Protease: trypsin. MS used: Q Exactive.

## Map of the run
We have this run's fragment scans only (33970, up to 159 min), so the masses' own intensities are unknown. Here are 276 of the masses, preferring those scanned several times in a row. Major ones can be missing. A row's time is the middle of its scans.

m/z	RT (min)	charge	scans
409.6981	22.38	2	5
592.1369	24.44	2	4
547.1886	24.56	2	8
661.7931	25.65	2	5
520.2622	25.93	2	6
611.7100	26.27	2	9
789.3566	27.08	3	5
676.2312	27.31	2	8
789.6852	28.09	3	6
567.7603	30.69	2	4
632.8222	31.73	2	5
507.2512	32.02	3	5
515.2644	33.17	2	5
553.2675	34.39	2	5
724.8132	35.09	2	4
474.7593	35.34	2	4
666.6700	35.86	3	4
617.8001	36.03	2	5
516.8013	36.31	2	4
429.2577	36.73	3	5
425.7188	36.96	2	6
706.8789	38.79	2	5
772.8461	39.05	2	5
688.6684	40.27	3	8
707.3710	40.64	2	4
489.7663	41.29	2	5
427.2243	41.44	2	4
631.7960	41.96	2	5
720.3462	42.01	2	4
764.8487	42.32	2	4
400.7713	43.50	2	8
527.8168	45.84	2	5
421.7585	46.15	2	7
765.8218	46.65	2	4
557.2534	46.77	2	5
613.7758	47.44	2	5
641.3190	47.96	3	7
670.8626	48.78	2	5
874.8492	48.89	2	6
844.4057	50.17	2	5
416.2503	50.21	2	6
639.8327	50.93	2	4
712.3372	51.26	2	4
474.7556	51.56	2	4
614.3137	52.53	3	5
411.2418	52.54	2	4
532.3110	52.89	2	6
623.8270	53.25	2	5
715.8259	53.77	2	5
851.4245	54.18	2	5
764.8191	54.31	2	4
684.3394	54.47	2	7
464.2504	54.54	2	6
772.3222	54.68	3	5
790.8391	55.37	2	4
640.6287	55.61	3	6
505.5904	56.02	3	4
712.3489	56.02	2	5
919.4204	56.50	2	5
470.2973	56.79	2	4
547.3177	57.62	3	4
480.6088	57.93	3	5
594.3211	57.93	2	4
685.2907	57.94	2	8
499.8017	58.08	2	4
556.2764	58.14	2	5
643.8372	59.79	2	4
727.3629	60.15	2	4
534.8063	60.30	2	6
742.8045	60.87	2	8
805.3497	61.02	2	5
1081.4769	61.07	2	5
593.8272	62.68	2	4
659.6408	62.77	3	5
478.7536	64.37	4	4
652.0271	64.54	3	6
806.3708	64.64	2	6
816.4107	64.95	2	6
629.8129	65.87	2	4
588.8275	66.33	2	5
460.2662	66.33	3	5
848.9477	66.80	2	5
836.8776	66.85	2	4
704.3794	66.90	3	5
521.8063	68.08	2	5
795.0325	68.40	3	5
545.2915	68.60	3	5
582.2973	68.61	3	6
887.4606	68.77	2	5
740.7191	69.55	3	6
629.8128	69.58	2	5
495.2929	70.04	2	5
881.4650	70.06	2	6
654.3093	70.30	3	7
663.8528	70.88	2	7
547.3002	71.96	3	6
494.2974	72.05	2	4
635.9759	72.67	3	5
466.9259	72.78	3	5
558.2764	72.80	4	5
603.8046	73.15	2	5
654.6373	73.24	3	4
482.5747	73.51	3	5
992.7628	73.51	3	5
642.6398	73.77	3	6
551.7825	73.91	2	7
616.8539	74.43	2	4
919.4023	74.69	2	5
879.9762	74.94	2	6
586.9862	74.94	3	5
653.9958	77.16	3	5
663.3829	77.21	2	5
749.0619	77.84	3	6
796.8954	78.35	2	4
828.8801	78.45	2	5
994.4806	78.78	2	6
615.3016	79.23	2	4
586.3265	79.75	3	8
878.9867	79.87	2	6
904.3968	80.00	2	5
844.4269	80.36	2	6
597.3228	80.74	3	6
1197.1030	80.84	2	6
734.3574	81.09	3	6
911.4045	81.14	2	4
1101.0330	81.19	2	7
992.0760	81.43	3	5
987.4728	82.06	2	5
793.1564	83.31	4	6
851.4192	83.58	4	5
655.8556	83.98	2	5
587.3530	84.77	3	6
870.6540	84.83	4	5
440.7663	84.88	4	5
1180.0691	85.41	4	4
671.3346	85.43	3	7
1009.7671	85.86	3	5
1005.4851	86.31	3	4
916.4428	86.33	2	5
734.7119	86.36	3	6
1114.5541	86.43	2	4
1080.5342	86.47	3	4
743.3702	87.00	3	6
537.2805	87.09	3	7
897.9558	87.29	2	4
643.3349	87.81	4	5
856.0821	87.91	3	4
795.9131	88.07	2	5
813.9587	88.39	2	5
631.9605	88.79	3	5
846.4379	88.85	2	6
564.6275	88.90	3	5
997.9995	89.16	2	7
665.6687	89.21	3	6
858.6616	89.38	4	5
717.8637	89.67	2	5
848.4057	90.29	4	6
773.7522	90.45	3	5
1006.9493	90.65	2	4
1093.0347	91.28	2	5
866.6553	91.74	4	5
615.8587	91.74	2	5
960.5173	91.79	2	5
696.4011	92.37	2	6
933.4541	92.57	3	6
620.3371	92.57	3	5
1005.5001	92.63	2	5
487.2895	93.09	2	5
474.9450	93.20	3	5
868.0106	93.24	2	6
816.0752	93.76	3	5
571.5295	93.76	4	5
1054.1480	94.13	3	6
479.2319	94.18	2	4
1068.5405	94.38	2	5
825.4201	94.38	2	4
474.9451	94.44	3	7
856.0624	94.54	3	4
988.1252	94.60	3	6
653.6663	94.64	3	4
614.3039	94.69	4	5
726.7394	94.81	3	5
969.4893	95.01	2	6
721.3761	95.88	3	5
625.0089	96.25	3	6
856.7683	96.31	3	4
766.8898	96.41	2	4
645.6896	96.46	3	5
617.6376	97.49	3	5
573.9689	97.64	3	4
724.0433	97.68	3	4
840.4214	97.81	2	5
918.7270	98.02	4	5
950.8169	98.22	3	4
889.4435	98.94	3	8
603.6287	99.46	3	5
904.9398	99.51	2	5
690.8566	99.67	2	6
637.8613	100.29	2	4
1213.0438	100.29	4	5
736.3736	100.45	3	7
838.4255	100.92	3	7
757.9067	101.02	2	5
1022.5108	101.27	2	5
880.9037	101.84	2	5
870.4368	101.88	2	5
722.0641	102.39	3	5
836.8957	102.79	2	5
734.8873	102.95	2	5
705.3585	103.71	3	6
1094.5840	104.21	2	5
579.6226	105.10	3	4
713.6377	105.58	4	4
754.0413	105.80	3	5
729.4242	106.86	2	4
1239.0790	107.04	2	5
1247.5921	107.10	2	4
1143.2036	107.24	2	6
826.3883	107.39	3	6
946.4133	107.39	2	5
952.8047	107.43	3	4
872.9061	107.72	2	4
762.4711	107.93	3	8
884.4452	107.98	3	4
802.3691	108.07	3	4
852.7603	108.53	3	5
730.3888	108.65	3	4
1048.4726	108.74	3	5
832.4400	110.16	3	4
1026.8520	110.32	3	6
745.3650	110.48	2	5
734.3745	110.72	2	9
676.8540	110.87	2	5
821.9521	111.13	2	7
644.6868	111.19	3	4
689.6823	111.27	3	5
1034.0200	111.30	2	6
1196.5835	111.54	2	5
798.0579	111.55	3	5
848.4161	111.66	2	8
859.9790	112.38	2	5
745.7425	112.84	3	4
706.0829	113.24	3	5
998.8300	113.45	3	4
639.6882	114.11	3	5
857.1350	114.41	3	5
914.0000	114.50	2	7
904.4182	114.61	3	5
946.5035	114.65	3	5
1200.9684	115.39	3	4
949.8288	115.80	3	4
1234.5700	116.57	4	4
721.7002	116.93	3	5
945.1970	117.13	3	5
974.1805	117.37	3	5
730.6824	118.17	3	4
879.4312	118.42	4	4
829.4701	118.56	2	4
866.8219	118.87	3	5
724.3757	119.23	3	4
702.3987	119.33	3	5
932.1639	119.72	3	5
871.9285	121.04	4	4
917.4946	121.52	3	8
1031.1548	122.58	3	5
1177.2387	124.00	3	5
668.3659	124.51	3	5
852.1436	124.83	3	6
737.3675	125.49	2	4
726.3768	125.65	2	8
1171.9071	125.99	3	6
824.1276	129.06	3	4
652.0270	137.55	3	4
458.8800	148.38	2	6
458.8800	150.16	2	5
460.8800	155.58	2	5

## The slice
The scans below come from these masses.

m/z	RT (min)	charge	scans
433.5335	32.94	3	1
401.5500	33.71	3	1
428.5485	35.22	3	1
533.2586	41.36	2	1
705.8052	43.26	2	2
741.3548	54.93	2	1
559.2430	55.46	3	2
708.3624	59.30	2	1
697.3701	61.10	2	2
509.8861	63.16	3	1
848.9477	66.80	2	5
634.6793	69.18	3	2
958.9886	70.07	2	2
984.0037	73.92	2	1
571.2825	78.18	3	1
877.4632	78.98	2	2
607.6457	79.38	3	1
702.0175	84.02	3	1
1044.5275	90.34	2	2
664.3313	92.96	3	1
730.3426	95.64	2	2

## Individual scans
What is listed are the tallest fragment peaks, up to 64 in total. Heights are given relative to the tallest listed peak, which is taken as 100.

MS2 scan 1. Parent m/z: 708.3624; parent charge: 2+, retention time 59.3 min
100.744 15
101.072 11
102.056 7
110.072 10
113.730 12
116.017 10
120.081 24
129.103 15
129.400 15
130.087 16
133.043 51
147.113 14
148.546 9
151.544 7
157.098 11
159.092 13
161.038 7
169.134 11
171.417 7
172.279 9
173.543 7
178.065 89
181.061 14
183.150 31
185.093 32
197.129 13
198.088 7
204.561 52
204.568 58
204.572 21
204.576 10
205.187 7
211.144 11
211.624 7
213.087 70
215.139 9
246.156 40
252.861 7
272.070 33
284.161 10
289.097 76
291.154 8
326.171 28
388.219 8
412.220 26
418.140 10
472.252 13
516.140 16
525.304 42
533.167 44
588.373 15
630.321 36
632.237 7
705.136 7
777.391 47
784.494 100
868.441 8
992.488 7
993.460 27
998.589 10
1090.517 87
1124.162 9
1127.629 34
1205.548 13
Call: C(+57.02)QEDVPVSQIIK (confidence 0.99)
Peak annotations: 101.072 -> imm Q, 102.056 -> imm E, 129.103 -> y1-H2O, 130.087 -> y1-NH3, 133.043 -> a1, 147.113 -> y1, 272.070 -> b2-NH3, 284.161 -> internal-PVS, 289.097 -> b2, 412.220 -> internal-PVSQ, 418.140 -> b3, 516.140 -> b4-NH3, 525.304 -> internal-PVSQI, 533.167 -> b4, 588.373 -> y5, 632.237 -> b5, 784.494 -> y7, 998.589 -> y9, 1127.629 -> y10
Probable second peptide in the scan: LPDPSEFGTPEAR (2+, m/z 708.34): 211.144 -> b2, 246.156 -> y2, 326.171 -> b3, 472.252 -> y4, 630.321 -> y6, 777.391 -> y7, 993.460 -> y9, 1090.517 -> y10, 1205.548 -> y11

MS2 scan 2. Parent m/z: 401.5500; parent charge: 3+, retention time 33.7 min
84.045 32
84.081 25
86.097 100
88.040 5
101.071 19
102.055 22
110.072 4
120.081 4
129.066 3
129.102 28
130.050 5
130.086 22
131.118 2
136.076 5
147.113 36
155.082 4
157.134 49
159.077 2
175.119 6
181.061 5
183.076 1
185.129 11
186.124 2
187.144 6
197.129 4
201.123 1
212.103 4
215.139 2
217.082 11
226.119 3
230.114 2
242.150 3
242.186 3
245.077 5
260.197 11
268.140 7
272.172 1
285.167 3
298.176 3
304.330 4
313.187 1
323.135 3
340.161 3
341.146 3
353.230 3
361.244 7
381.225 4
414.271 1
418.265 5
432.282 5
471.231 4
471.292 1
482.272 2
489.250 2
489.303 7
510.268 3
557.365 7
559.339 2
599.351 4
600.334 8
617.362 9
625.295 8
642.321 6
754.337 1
Call: QRLEDEATIK (confidence 0.99)
Peak annotations: 84.045 -> imm E-H2O, 84.081 -> imm K-NH3, 86.097 -> imm L/I, 88.040 -> imm D, 101.071 -> a1, 102.055 -> imm E, 129.102 -> y1-H2O, 130.086 -> y1-NH3, 147.113 -> y1, 187.144 -> internal-TI-CO, 197.129 -> internal-TI-H2O, 215.139 -> internal-TI, 217.082 -> internal-ED-CO, 242.186 -> y2-H2O, 245.077 -> internal-ED, 260.197 -> y2, 268.140 -> b2-NH3, 285.167 -> b2, 361.244 -> y3, 381.225 -> b3-NH3, 414.271 -> y4-H2O, 432.282 -> y4, 510.268 -> b4-NH3, 625.295 -> b5-NH3, 642.321 -> b5, 754.337 -> b6-NH3

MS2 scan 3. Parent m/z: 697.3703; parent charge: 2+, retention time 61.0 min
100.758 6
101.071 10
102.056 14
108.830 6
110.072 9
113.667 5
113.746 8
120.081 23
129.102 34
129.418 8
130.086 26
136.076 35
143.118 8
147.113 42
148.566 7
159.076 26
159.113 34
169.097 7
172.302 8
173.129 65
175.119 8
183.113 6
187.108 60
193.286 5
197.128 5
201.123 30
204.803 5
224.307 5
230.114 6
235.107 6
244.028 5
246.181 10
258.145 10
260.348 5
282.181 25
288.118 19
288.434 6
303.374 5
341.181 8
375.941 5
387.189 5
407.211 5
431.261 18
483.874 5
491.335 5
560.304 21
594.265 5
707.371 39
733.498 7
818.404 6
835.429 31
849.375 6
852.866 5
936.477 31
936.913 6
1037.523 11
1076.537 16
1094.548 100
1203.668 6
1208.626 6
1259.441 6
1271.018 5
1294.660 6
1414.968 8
Call: VSIGTTQFENAVK (confidence 0.99)
Peak annotations: 101.071 -> imm Q, 102.056 -> imm E, 120.081 -> imm F, 129.102 -> y1-H2O, 130.086 -> y1-NH3, 147.113 -> y1, 159.076 -> internal-GT, 159.113 -> a2, 169.097 -> b2-H2O, 173.129 -> internal-SI-CO, 183.113 -> internal-SI-H2O, 187.108 -> b2, 201.123 -> internal-SI, 230.114 -> internal-TQ, 246.181 -> y2, 258.145 -> internal-SIG, 282.181 -> b3-H2O, 431.261 -> y4, 560.304 -> y5, 707.371 -> y6, 818.404 -> y7-NH3, 835.429 -> y7, 936.477 -> y8, 1037.523 -> y9, 1076.537 -> y10-H2O, 1094.548 -> y10, 1294.660 -> y12

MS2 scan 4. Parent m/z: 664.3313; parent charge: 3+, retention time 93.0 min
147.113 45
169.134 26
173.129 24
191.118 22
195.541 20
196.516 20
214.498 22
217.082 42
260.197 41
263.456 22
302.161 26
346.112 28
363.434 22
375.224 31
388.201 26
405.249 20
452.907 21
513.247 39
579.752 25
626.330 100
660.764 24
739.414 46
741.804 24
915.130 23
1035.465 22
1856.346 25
Call: HFDLILAFDDSNVEDLK (confidence 0.90)
Peak annotations: 147.113 -> y1, 260.197 -> y2, 375.224 -> y3, 513.247 -> b4, 626.330 -> b5, 739.414 -> b6

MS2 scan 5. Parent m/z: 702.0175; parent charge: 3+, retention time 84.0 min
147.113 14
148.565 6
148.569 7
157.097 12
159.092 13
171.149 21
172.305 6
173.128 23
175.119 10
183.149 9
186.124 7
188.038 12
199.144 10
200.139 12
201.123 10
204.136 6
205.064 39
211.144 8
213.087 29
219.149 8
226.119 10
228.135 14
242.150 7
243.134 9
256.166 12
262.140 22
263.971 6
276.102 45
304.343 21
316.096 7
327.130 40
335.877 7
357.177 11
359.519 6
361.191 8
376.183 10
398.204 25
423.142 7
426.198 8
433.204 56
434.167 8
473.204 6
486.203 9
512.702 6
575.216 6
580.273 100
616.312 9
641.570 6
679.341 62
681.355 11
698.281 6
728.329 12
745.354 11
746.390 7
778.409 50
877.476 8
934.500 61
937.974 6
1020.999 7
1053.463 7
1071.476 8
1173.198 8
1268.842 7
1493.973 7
Call: GM(+15.99)ALNLEPDNVGVVVFGNDK (confidence 0.99)
Peak annotations: 147.113 -> y1, 157.097 -> internal-VG, 171.149 -> internal-VV-CO, 199.144 -> internal-VV, 200.139 -> internal-LN-CO, 205.064 -> b2, 213.087 -> internal-PD, 228.135 -> internal-LN, 243.134 -> internal-LE, 256.166 -> internal-VGV, 262.140 -> y2, 276.102 -> b3, 327.130 -> internal-PDN, 357.177 -> internal-NLE, 376.183 -> y3, 426.198 -> internal-PDNV, 433.204 -> y4, 434.167 -> internal-FGND, 486.203 -> b5-NH3, 580.273 -> y5, 616.312 -> b6, 679.341 -> y6, 681.355 -> b7-CH4SO, 728.329 -> b7-NH3, 745.354 -> b7, 778.409 -> y7, 877.476 -> y8, 934.500 -> y9, 1053.463 -> b10-H2O, 1071.476 -> b10

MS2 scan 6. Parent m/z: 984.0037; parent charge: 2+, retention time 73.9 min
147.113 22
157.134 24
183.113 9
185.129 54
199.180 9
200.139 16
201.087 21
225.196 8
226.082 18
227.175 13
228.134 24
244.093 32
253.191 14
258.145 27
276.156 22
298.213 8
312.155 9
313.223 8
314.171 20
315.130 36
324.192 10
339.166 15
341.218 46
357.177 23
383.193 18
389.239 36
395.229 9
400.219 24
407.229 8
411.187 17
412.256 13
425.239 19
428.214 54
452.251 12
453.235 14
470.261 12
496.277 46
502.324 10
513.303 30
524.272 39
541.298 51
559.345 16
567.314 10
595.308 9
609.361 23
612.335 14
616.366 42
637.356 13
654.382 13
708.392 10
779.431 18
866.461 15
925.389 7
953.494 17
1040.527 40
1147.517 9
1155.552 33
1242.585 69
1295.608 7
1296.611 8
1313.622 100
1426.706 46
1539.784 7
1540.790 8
Call: LAENLLASDSSSYGGIIEK (confidence 0.99)
Peak annotations: 147.113 -> y1, 157.134 -> a2, 185.129 -> b2, 199.180 -> internal-LL-CO, 200.139 -> internal-NL-CO, 201.087 -> internal-AE, 226.082 -> internal-EN-H2O, 227.175 -> internal-LL, 228.134 -> internal-NL, 244.093 -> internal-EN, 258.145 -> y2-H2O, 276.156 -> y2, 298.213 -> internal-LLA, 314.171 -> b3, 315.130 -> internal-AEN, 339.166 -> internal-ENL-H2O, 341.218 -> internal-NLL, 357.177 -> internal-ENL, 389.239 -> y3, 400.219 -> a4, 411.187 -> b4-NH3, 412.256 -> internal-NLLA, 428.214 -> b4, 470.261 -> internal-ENLL, 502.324 -> y4, 513.303 -> a5, 524.272 -> b5-NH3, 541.298 -> b5, 559.345 -> y5, 616.366 -> y6, 637.356 -> b6-NH3, 654.382 -> b6, 708.392 -> b7-NH3, 779.431 -> y7, 866.461 -> y8, 953.494 -> y9, 1040.527 -> y10, 1155.552 -> y11, 1242.585 -> y12, 1295.608 -> y13-H2O, 1296.611 -> y13-H2O M+1, 1313.622 -> y13, 1426.706 -> y14, 1539.784 -> y15, 1540.790 -> y15 M+1

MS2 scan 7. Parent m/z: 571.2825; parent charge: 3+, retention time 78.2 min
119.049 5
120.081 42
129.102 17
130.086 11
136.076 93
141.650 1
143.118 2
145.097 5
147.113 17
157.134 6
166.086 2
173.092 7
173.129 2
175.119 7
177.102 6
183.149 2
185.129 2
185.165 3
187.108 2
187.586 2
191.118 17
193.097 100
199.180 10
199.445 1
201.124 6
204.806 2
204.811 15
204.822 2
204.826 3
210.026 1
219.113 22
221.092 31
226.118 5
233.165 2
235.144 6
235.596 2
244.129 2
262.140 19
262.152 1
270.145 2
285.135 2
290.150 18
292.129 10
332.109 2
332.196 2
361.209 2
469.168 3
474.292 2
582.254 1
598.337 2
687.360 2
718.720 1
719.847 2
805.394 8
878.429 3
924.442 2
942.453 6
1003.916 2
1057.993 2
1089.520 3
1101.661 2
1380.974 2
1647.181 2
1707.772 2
Call: GYAFAIFHSEDIVDK (confidence 0.99)
Peak annotations: 120.081 -> imm F, 129.102 -> y1-H2O, 130.086 -> y1-NH3, 136.076 -> imm Y, 147.113 -> y1, 157.134 -> internal-AI-CO, 185.129 -> internal-AI, 191.118 -> internal-AF-CO, 193.097 -> a2, 219.113 -> internal-AF, 221.092 -> b2, 244.129 -> y2-H2O, 262.140 -> y2, 285.135 -> internal-FH, 290.150 -> internal-AFA, 292.129 -> b3, 332.109 -> internal-SED, 332.196 -> internal-FAI, 361.209 -> y3, 469.168 -> internal-HSED, 474.292 -> y4, 805.394 -> y7, 924.442 -> y8-H2O, 942.453 -> y8, 1089.520 -> y9

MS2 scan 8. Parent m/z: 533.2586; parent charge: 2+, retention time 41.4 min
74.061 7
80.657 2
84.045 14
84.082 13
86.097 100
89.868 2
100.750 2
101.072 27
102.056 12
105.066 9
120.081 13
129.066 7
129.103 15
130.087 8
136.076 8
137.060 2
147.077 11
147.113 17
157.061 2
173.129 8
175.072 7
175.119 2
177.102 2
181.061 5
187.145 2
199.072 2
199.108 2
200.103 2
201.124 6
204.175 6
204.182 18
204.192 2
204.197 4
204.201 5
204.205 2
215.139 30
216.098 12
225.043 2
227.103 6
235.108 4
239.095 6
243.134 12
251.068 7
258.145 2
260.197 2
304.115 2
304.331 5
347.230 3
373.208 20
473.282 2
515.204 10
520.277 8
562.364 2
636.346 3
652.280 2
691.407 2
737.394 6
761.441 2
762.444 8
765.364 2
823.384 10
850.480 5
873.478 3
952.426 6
Call: IETSDFPEK (confidence 0.98)
Peak annotations: 74.061 -> imm T, 84.045 -> imm E-H2O, 84.082 -> imm K-NH3, 86.097 -> imm L/I, 102.056 -> imm E, 120.081 -> imm F, 129.103 -> y1-H2O, 130.087 -> y1-NH3, 147.113 -> y1, 199.108 -> internal-PE-CO, 215.139 -> a2, 227.103 -> internal-PE, 243.134 -> b2, 258.145 -> y2-H2O, 304.115 -> internal-TSD, 373.208 -> y3, 520.277 -> y4, 823.384 -> y7, 952.426 -> y8

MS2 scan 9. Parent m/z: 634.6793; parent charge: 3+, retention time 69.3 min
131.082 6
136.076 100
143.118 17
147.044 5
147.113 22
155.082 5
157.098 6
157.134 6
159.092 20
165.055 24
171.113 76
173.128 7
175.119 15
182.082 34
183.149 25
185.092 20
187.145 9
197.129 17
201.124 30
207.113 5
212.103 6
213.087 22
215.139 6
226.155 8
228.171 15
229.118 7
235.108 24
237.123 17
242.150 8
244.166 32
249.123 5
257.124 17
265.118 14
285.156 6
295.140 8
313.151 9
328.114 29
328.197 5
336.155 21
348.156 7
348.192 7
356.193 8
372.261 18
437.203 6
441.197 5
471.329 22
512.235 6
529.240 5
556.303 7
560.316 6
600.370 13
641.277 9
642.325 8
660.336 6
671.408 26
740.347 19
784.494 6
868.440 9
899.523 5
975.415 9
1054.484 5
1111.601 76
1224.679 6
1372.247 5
Call: IGATTYALPDDLAEVKPK (confidence 0.99)
Peak annotations: 136.076 -> imm Y, 143.118 -> a2, 147.113 -> y1, 171.113 -> b2, 185.092 -> internal-PD-CO, 201.124 -> internal-DL-CO, 207.113 -> internal-YA-CO, 213.087 -> internal-PD, 226.155 -> y2-H2O, 228.171 -> internal-VK, 229.118 -> internal-DL, 235.108 -> internal-YA, 237.123 -> internal-TY-CO, 242.150 -> b3, 244.166 -> y2, 265.118 -> internal-TY, 328.114 -> internal-PDD, 336.155 -> internal-TYA, 348.192 -> internal-YAL, 372.261 -> y3, 437.203 -> internal-ATTY, 441.197 -> internal-LPDD, 471.329 -> y4, 512.235 -> internal-PDDLA, 556.303 -> y10 2+, 600.370 -> y5, 641.277 -> internal-PDDLAE, 660.336 -> b7-H2O, 671.408 -> y6, 784.494 -> y7, 899.523 -> y8, 1111.601 -> y10, 1224.679 -> y11

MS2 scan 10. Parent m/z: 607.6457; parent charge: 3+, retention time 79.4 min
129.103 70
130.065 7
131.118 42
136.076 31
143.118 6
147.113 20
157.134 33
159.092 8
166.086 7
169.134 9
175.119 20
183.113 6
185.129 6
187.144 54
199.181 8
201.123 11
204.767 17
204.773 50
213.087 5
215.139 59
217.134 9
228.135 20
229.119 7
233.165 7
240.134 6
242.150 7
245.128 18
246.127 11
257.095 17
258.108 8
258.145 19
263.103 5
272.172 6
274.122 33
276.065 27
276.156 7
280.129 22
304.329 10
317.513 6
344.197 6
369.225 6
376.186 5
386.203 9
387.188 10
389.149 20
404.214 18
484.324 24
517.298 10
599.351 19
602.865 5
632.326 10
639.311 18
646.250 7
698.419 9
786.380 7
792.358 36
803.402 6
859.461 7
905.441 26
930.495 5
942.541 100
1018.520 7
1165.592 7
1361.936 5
Call: LAANNTAFLLC(+57.02)DIQEK (confidence 0.99)
Peak annotations: 129.103 -> y1-H2O, 147.113 -> y1, 157.134 -> a2, 185.129 -> b2, 258.145 -> y2-H2O, 276.156 -> y2, 386.203 -> y3-H2O, 387.188 -> y3-NH3, 389.149 -> internal-LC(+57.02)D, 404.214 -> y3, 517.298 -> y4, 632.326 -> y5, 639.311 -> b7-NH3, 786.380 -> b8-NH3, 792.358 -> y6, 803.402 -> b8, 905.441 -> y7, 1018.520 -> y8, 1165.592 -> y9

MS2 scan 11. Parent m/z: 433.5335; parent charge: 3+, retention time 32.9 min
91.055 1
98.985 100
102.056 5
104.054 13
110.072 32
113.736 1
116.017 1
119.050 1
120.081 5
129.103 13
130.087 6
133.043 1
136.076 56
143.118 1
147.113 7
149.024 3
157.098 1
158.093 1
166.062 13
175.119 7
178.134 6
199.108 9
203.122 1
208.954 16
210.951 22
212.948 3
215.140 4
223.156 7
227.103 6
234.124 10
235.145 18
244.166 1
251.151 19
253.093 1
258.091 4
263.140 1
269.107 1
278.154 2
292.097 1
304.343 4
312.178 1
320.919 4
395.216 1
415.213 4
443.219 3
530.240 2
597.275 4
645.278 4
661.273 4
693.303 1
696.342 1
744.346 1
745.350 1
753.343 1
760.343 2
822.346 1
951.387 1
Call: LHPEEYDHMK (confidence 0.99)
Peak annotations: 102.056 -> imm E, 104.054 -> imm M, 110.072 -> imm H, 129.103 -> y1-H2O, 130.087 -> y1-NH3, 136.076 -> imm Y, 147.113 -> y1, 223.156 -> a2, 251.151 -> b2, 278.154 -> y2, 415.213 -> y3, 530.240 -> y4, 693.303 -> y5, 822.346 -> y6, 951.387 -> y7

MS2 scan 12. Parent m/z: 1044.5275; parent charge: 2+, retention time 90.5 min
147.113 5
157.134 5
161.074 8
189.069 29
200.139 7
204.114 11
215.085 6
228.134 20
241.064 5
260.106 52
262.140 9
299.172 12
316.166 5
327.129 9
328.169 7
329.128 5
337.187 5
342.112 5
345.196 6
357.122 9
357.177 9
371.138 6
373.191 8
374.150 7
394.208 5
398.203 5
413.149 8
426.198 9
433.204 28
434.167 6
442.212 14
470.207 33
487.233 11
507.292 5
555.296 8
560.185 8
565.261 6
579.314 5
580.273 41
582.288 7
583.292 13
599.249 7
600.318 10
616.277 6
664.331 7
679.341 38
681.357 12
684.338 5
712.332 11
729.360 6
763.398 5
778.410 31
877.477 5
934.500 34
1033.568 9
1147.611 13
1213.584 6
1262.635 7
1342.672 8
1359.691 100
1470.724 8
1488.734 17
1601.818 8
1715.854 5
Compared with scan 5, the neutral mass is about 15.99 Da lighter. Recurring here: that scan's y1, y2, y4, y5, y6, y7, y8 and y9. Moved by the same mass: scan 5's b2 to 189.069, b3 to 260.106, b6 to 600.318, b7 to 729.360.
Call: GMALNLEPDNVGVVVFGNDK (confidence 0.99)
Peak annotations: 147.113 -> y1, 161.074 -> a2, 189.069 -> b2, 200.139 -> internal-LN-CO, 228.134 -> internal-LN, 260.106 -> b3, 262.140 -> y2, 299.172 -> internal-ALN, 327.129 -> internal-PDN, 345.196 -> a4, 357.177 -> internal-NLE, 373.191 -> b4, 426.198 -> internal-PDNV, 433.204 -> y4, 434.167 -> internal-FGND, 470.207 -> b5-NH3, 487.233 -> b5, 580.273 -> y5, 582.288 -> internal-PDNVGV, 583.292 -> b6-NH3, 600.318 -> b6, 679.341 -> y6, 712.332 -> b7-NH3, 729.360 -> b7, 778.410 -> y7, 877.477 -> y8, 934.500 -> y9, 1033.568 -> y10, 1147.611 -> y11, 1262.635 -> y12, 1342.672 -> y13-NH3, 1359.691 -> y13, 1470.724 -> y14-H2O, 1488.734 -> y14, 1601.818 -> y15, 1715.854 -> y16

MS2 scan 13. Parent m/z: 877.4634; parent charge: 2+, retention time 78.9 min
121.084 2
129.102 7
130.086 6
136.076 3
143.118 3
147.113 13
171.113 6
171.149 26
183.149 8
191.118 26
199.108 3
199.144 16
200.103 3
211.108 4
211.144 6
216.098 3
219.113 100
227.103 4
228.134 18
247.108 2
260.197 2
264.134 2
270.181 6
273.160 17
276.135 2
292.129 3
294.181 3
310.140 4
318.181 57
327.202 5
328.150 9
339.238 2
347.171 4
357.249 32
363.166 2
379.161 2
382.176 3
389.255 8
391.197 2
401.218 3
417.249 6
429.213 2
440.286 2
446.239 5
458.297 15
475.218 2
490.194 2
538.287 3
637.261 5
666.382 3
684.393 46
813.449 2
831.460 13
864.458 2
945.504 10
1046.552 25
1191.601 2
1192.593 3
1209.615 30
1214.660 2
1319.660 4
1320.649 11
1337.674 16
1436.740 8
Call: FAVVQYTNFPETPIK (confidence 0.99)
Peak annotations: 129.102 -> y1-H2O, 130.086 -> y1-NH3, 136.076 -> imm Y, 143.118 -> internal-AV-CO, 147.113 -> y1, 171.113 -> internal-AV, 171.149 -> internal-VV-CO, 183.149 -> internal-PI-CO, 191.118 -> a2, 199.108 -> internal-TP, 199.144 -> internal-VV, 211.144 -> internal-PI, 216.098 -> internal-TN, 219.113 -> b2, 227.103 -> internal-PE, 228.134 -> internal-VQ, 260.197 -> y2, 264.134 -> internal-QY-CO, 270.181 -> internal-AVV, 292.129 -> internal-QY, 310.140 -> internal-PET-H2O, 318.181 -> b3, 327.202 -> internal-VVQ, 328.150 -> internal-PET, 339.238 -> y3-H2O, 357.249 -> y3, 363.166 -> internal-TNF, 379.161 -> internal-YTN, 389.255 -> a4, 391.197 -> internal-VQY, 417.249 -> b4, 440.286 -> y4-H2O, 458.297 -> y4, 475.218 -> internal-FPET, 538.287 -> internal-PETPI, 666.382 -> y6-H2O, 684.393 -> y6, 813.449 -> y7-H2O, 831.460 -> y7, 945.504 -> y8, 1046.552 -> y9, 1191.601 -> y10-H2O, 1192.593 -> y10-NH3, 1209.615 -> y10, 1319.660 -> y11-H2O, 1320.649 -> y11-NH3, 1337.674 -> y11, 1436.740 -> y12

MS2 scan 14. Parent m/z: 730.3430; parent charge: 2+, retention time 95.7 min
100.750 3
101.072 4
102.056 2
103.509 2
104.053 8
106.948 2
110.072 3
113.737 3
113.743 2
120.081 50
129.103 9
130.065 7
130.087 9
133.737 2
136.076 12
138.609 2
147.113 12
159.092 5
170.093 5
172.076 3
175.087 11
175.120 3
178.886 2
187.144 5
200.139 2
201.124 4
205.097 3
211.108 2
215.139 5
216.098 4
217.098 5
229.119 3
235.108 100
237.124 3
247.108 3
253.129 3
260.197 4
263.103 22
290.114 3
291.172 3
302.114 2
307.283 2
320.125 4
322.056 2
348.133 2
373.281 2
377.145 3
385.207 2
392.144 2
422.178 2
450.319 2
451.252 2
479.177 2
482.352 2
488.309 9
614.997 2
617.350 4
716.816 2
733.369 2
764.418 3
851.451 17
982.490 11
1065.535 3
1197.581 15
Call: DFGGTMSFEDLLK (confidence 0.99)
Peak annotations: 102.056 -> imm E, 104.053 -> imm M, 120.081 -> imm F, 129.103 -> y1-H2O, 130.087 -> y1-NH3, 147.113 -> y1, 201.124 -> internal-DL-CO, 205.097 -> internal-FG, 216.098 -> internal-GGT, 229.119 -> internal-DL, 235.108 -> a2, 260.197 -> y2, 263.103 -> b2, 290.114 -> internal-GTM, 302.114 -> b3-H2O, 320.125 -> b3, 373.281 -> y3, 377.145 -> b4, 392.144 -> internal-FED, 479.177 -> internal-SFED, 488.309 -> y4, 617.350 -> y5, 764.418 -> y6, 851.451 -> y7, 982.490 -> y8, 1065.535 -> y9-H2O, 1197.581 -> y11

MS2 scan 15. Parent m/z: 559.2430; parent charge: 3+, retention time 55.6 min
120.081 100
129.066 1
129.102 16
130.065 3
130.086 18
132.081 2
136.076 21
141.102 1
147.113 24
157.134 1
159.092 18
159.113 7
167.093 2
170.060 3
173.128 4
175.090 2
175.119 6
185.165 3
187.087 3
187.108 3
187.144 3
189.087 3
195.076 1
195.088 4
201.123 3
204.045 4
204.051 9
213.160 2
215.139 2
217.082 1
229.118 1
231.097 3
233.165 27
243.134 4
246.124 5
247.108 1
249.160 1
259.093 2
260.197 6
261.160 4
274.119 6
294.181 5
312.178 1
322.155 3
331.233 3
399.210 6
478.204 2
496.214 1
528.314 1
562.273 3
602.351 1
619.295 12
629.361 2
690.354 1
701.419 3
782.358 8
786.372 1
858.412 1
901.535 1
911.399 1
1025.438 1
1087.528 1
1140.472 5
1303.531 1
Call: VSWYDNEYGYSHR (confidence 0.99)
Peak annotations: 136.076 -> imm Y, 159.092 -> imm W, 159.113 -> a2, 175.119 -> y1, 187.108 -> b2, 312.178 -> y2, 399.210 -> y3, 562.273 -> y4, 619.295 -> y5, 782.358 -> y6, 911.399 -> y7, 1025.438 -> y8, 1140.472 -> y9, 1303.531 -> y10

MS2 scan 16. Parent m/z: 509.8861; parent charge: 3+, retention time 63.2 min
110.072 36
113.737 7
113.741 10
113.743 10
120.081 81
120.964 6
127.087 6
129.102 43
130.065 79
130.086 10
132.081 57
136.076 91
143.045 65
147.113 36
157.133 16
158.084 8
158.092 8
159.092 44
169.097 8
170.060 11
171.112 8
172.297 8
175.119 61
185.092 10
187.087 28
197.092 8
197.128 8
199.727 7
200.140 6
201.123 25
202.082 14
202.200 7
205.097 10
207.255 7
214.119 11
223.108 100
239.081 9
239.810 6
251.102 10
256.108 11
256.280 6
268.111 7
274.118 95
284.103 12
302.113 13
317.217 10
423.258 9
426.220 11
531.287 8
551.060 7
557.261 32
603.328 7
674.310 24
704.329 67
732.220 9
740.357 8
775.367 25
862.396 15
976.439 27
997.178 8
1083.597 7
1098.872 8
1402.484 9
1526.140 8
Call: DWSYNSAFMNHR (confidence 0.98)
Peak annotations: 110.072 -> imm H, 120.081 -> imm F, 136.076 -> imm Y, 158.092 -> y1-NH3, 159.092 -> imm W, 175.119 -> y1, 202.082 -> internal-NS, 223.108 -> internal-SY-CO, 251.102 -> internal-SY, 274.118 -> a2, 284.103 -> b2-H2O, 302.113 -> b2, 426.220 -> y3, 557.261 -> y4, 704.329 -> y5, 775.367 -> y6, 862.396 -> y7, 976.439 -> y8

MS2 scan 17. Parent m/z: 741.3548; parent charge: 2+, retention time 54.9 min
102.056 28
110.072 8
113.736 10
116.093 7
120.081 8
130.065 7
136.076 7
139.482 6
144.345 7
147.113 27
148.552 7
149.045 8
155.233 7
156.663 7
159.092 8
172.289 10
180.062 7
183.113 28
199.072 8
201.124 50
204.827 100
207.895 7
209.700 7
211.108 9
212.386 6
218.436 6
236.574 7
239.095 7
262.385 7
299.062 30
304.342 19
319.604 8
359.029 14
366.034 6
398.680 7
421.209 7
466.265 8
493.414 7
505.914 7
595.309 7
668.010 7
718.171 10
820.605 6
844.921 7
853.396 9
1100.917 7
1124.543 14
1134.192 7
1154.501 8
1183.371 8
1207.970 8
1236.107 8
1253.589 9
Call: EVESALEEEGYVK (confidence 0.90)
Peak annotations: 102.056 -> a1, 136.076 -> imm Y, 147.113 -> y1, 201.124 -> a2, 211.108 -> b2-H2O, 466.265 -> y4, 595.309 -> y5, 853.396 -> y7, 1124.543 -> y10, 1253.589 -> y11

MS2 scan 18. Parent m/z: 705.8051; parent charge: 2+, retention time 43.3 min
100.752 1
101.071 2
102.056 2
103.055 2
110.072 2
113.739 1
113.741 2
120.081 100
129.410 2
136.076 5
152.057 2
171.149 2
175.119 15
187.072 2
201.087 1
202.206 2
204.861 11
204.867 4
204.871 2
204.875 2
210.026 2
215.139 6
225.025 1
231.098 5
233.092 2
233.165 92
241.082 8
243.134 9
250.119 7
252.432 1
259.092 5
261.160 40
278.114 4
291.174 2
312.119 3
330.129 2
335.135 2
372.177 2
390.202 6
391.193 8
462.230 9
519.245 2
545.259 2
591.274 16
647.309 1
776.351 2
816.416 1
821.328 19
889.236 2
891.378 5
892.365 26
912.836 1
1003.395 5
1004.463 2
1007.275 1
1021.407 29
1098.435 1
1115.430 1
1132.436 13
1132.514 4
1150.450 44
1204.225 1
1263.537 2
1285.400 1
Call: FLEEADDEASER (confidence 0.99)
Peak annotations: 102.056 -> imm E, 120.081 -> imm F, 175.119 -> y1, 187.072 -> internal-AD, 201.087 -> internal-EA, 215.139 -> internal-LE-CO, 231.098 -> internal-EE-CO, 233.165 -> a2, 241.082 -> internal-EE-H2O, 243.134 -> internal-LE, 259.092 -> internal-EE, 261.160 -> b2, 312.119 -> internal-EEA-H2O, 330.129 -> internal-EEA, 372.177 -> internal-LEE, 390.202 -> b3, 391.193 -> y3, 462.230 -> y4, 519.245 -> b4, 591.274 -> y5, 821.328 -> y7, 892.365 -> y8, 1003.395 -> y9-H2O, 1021.407 -> y9, 1132.436 -> y10-H2O, 1150.450 -> y10, 1263.537 -> y11

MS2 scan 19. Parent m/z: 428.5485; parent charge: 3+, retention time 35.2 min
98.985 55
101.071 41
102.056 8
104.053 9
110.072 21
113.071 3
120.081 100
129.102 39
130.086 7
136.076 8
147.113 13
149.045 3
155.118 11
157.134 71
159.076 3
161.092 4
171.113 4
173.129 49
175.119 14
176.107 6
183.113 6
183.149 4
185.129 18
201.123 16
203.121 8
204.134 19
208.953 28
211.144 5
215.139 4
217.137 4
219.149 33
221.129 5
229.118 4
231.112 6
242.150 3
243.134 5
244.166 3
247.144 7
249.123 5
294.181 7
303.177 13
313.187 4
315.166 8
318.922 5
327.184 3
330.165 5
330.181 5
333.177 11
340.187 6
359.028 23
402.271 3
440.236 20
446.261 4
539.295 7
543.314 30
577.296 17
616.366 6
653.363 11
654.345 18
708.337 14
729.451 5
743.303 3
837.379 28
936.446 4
Call: VFTVEMHHQR (confidence 0.99)
Peak annotations: 101.071 -> imm Q, 102.056 -> imm E, 104.053 -> imm M, 110.072 -> imm H, 120.081 -> imm F, 175.119 -> y1, 219.149 -> a2, 247.144 -> b2, 303.177 -> y2, 330.165 -> internal-TVE, 330.181 -> b3-H2O, 440.236 -> y3, 577.296 -> y4, 708.337 -> y5, 837.379 -> y6, 936.446 -> y7

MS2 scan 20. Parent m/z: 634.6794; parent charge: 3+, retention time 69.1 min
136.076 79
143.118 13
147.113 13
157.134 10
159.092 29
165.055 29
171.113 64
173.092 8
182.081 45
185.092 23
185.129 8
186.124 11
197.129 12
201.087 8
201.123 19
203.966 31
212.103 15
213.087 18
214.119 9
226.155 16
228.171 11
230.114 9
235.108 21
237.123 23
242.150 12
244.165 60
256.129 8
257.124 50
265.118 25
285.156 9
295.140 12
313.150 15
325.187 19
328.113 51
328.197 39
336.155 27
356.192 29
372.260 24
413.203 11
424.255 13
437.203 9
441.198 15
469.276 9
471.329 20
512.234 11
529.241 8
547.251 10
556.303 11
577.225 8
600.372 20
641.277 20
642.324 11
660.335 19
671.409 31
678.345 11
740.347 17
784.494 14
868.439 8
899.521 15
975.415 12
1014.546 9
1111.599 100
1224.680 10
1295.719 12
The same precursor as scan 9 and at about the same time. Shared peaks include that scan's y4, y5, y6, y7, y8, y10, y10 2+ and y11.
Call: IGATTYALPDDLAEVKPK (confidence 0.99)
Peak annotations: 136.076 -> imm Y, 143.118 -> a2, 147.113 -> y1, 157.134 -> internal-AL-CO, 171.113 -> b2, 173.092 -> internal-AT, 185.092 -> internal-PD-CO, 185.129 -> internal-AL, 201.087 -> internal-AE, 212.103 -> internal-GAT-H2O, 213.087 -> internal-PD, 226.155 -> y2-H2O, 228.171 -> internal-VK, 230.114 -> internal-GAT, 235.108 -> internal-YA, 237.123 -> internal-TY-CO, 242.150 -> b3, 244.165 -> y2, 265.118 -> internal-TY, 325.187 -> b4-H2O, 328.113 -> internal-PDD, 336.155 -> internal-TYA, 372.260 -> y3, 437.203 -> internal-ATTY, 441.198 -> internal-LPDD, 471.329 -> y4, 512.234 -> internal-PDDLA, 556.303 -> y10 2+, 600.372 -> y5, 641.277 -> internal-PDDLAE, 660.335 -> b7-H2O, 671.409 -> y6, 678.345 -> b7, 784.494 -> y7, 899.521 -> y8, 1014.546 -> y9, 1111.599 -> y10, 1224.680 -> y11, 1295.719 -> y12

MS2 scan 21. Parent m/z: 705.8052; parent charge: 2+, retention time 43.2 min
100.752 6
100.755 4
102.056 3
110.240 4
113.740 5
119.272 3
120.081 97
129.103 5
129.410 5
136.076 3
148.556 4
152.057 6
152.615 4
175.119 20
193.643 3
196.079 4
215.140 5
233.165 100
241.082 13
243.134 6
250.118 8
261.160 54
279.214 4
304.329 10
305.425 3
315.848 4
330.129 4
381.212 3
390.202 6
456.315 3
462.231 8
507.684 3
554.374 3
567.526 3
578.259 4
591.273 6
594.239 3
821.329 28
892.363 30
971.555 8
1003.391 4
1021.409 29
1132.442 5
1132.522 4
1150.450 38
The same precursor as scan 18 and at about the same time. Recurring here: scan 18's b3, y1, y4, y5, y7, y8, y9 and y10.
Call: FLEEADDEASER (confidence 0.99)
Peak annotations: 102.056 -> imm E, 120.081 -> imm F, 175.119 -> y1, 215.140 -> internal-LE-CO, 233.165 -> a2, 243.134 -> internal-LE, 261.160 -> b2, 330.129 -> internal-EEA, 390.202 -> b3, 462.231 -> y4, 591.273 -> y5, 821.329 -> y7, 892.363 -> y8, 1003.391 -> y9-H2O, 1021.409 -> y9, 1132.442 -> y10-H2O, 1150.450 -> y10

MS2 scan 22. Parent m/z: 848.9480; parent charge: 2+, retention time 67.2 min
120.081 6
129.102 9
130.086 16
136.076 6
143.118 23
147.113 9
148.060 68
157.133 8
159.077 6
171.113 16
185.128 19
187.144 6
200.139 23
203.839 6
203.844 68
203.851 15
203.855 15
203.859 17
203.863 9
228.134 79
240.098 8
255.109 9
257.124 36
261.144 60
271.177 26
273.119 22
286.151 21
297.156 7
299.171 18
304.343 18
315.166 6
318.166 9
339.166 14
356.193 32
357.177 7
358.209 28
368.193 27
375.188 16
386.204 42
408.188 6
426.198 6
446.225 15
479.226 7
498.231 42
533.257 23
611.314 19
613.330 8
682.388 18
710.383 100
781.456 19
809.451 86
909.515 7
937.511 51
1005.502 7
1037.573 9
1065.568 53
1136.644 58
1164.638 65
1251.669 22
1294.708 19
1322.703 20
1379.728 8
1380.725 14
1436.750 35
Call: unknown

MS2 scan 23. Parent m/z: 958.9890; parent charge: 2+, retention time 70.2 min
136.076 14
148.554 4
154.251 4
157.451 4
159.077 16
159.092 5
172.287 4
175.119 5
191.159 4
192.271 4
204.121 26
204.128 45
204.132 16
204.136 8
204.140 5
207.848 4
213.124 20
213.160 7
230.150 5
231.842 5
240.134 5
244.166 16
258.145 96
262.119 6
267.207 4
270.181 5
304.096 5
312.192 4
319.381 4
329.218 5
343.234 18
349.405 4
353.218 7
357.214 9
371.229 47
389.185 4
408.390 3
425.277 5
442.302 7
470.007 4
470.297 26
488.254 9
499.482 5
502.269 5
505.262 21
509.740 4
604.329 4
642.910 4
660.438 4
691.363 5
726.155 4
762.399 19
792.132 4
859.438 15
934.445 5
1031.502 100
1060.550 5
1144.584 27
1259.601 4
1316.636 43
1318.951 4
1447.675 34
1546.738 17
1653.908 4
Call: TGVIVMGDLPGDASVSSSPK (confidence 0.99)
Peak annotations: 159.077 -> b2, 213.160 -> internal-VI, 230.150 -> a3, 240.134 -> b3-H2O, 244.166 -> y2, 258.145 -> b3, 270.181 -> internal-GVI, 304.096 -> internal-MGD, 343.234 -> a4, 353.218 -> b4-H2O, 371.229 -> b4, 442.302 -> a5, 470.297 -> b5, 505.262 -> y5, 604.329 -> y6, 691.363 -> y7, 762.399 -> y8, 934.445 -> y10, 1031.502 -> y11, 1144.584 -> y12, 1259.601 -> y13, 1316.636 -> y14, 1447.675 -> y15, 1546.738 -> y16

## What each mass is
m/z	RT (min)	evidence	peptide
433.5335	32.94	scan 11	LHPEEYDHMK
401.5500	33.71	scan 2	QRLEDEATIK
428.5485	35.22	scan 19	VFTVEMHHQR
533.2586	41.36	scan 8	IETSDFPEK
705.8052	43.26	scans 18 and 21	FLEEADDEASER
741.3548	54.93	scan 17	EVESALEEEGYVK
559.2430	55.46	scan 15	VSWYDNEYGYSHR
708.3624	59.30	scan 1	C(+57.02)QEDVPVSQIIK
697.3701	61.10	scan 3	VSIGTTQFENAVK
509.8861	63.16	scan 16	DWSYNSAFMNHR
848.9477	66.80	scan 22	unlabelled
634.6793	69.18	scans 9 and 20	IGATTYALPDDLAEVKPK
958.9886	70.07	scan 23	TGVIVMGDLPGDASVSSSPK
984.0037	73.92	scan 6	LAENLLASDSSSYGGIIEK
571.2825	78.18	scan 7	GYAFAIFHSEDIVDK
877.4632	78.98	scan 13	FAVVQYTNFPETPIK
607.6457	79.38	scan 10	LAANNTAFLLC(+57.02)DIQEK
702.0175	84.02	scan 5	GM(+15.99)ALNLEPDNVGVVVFGNDK
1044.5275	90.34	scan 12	GMALNLEPDNVGVVVFGNDK
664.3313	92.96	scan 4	HFDLILAFDDSNVEDLK
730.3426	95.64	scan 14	DFGGTMSFEDLLK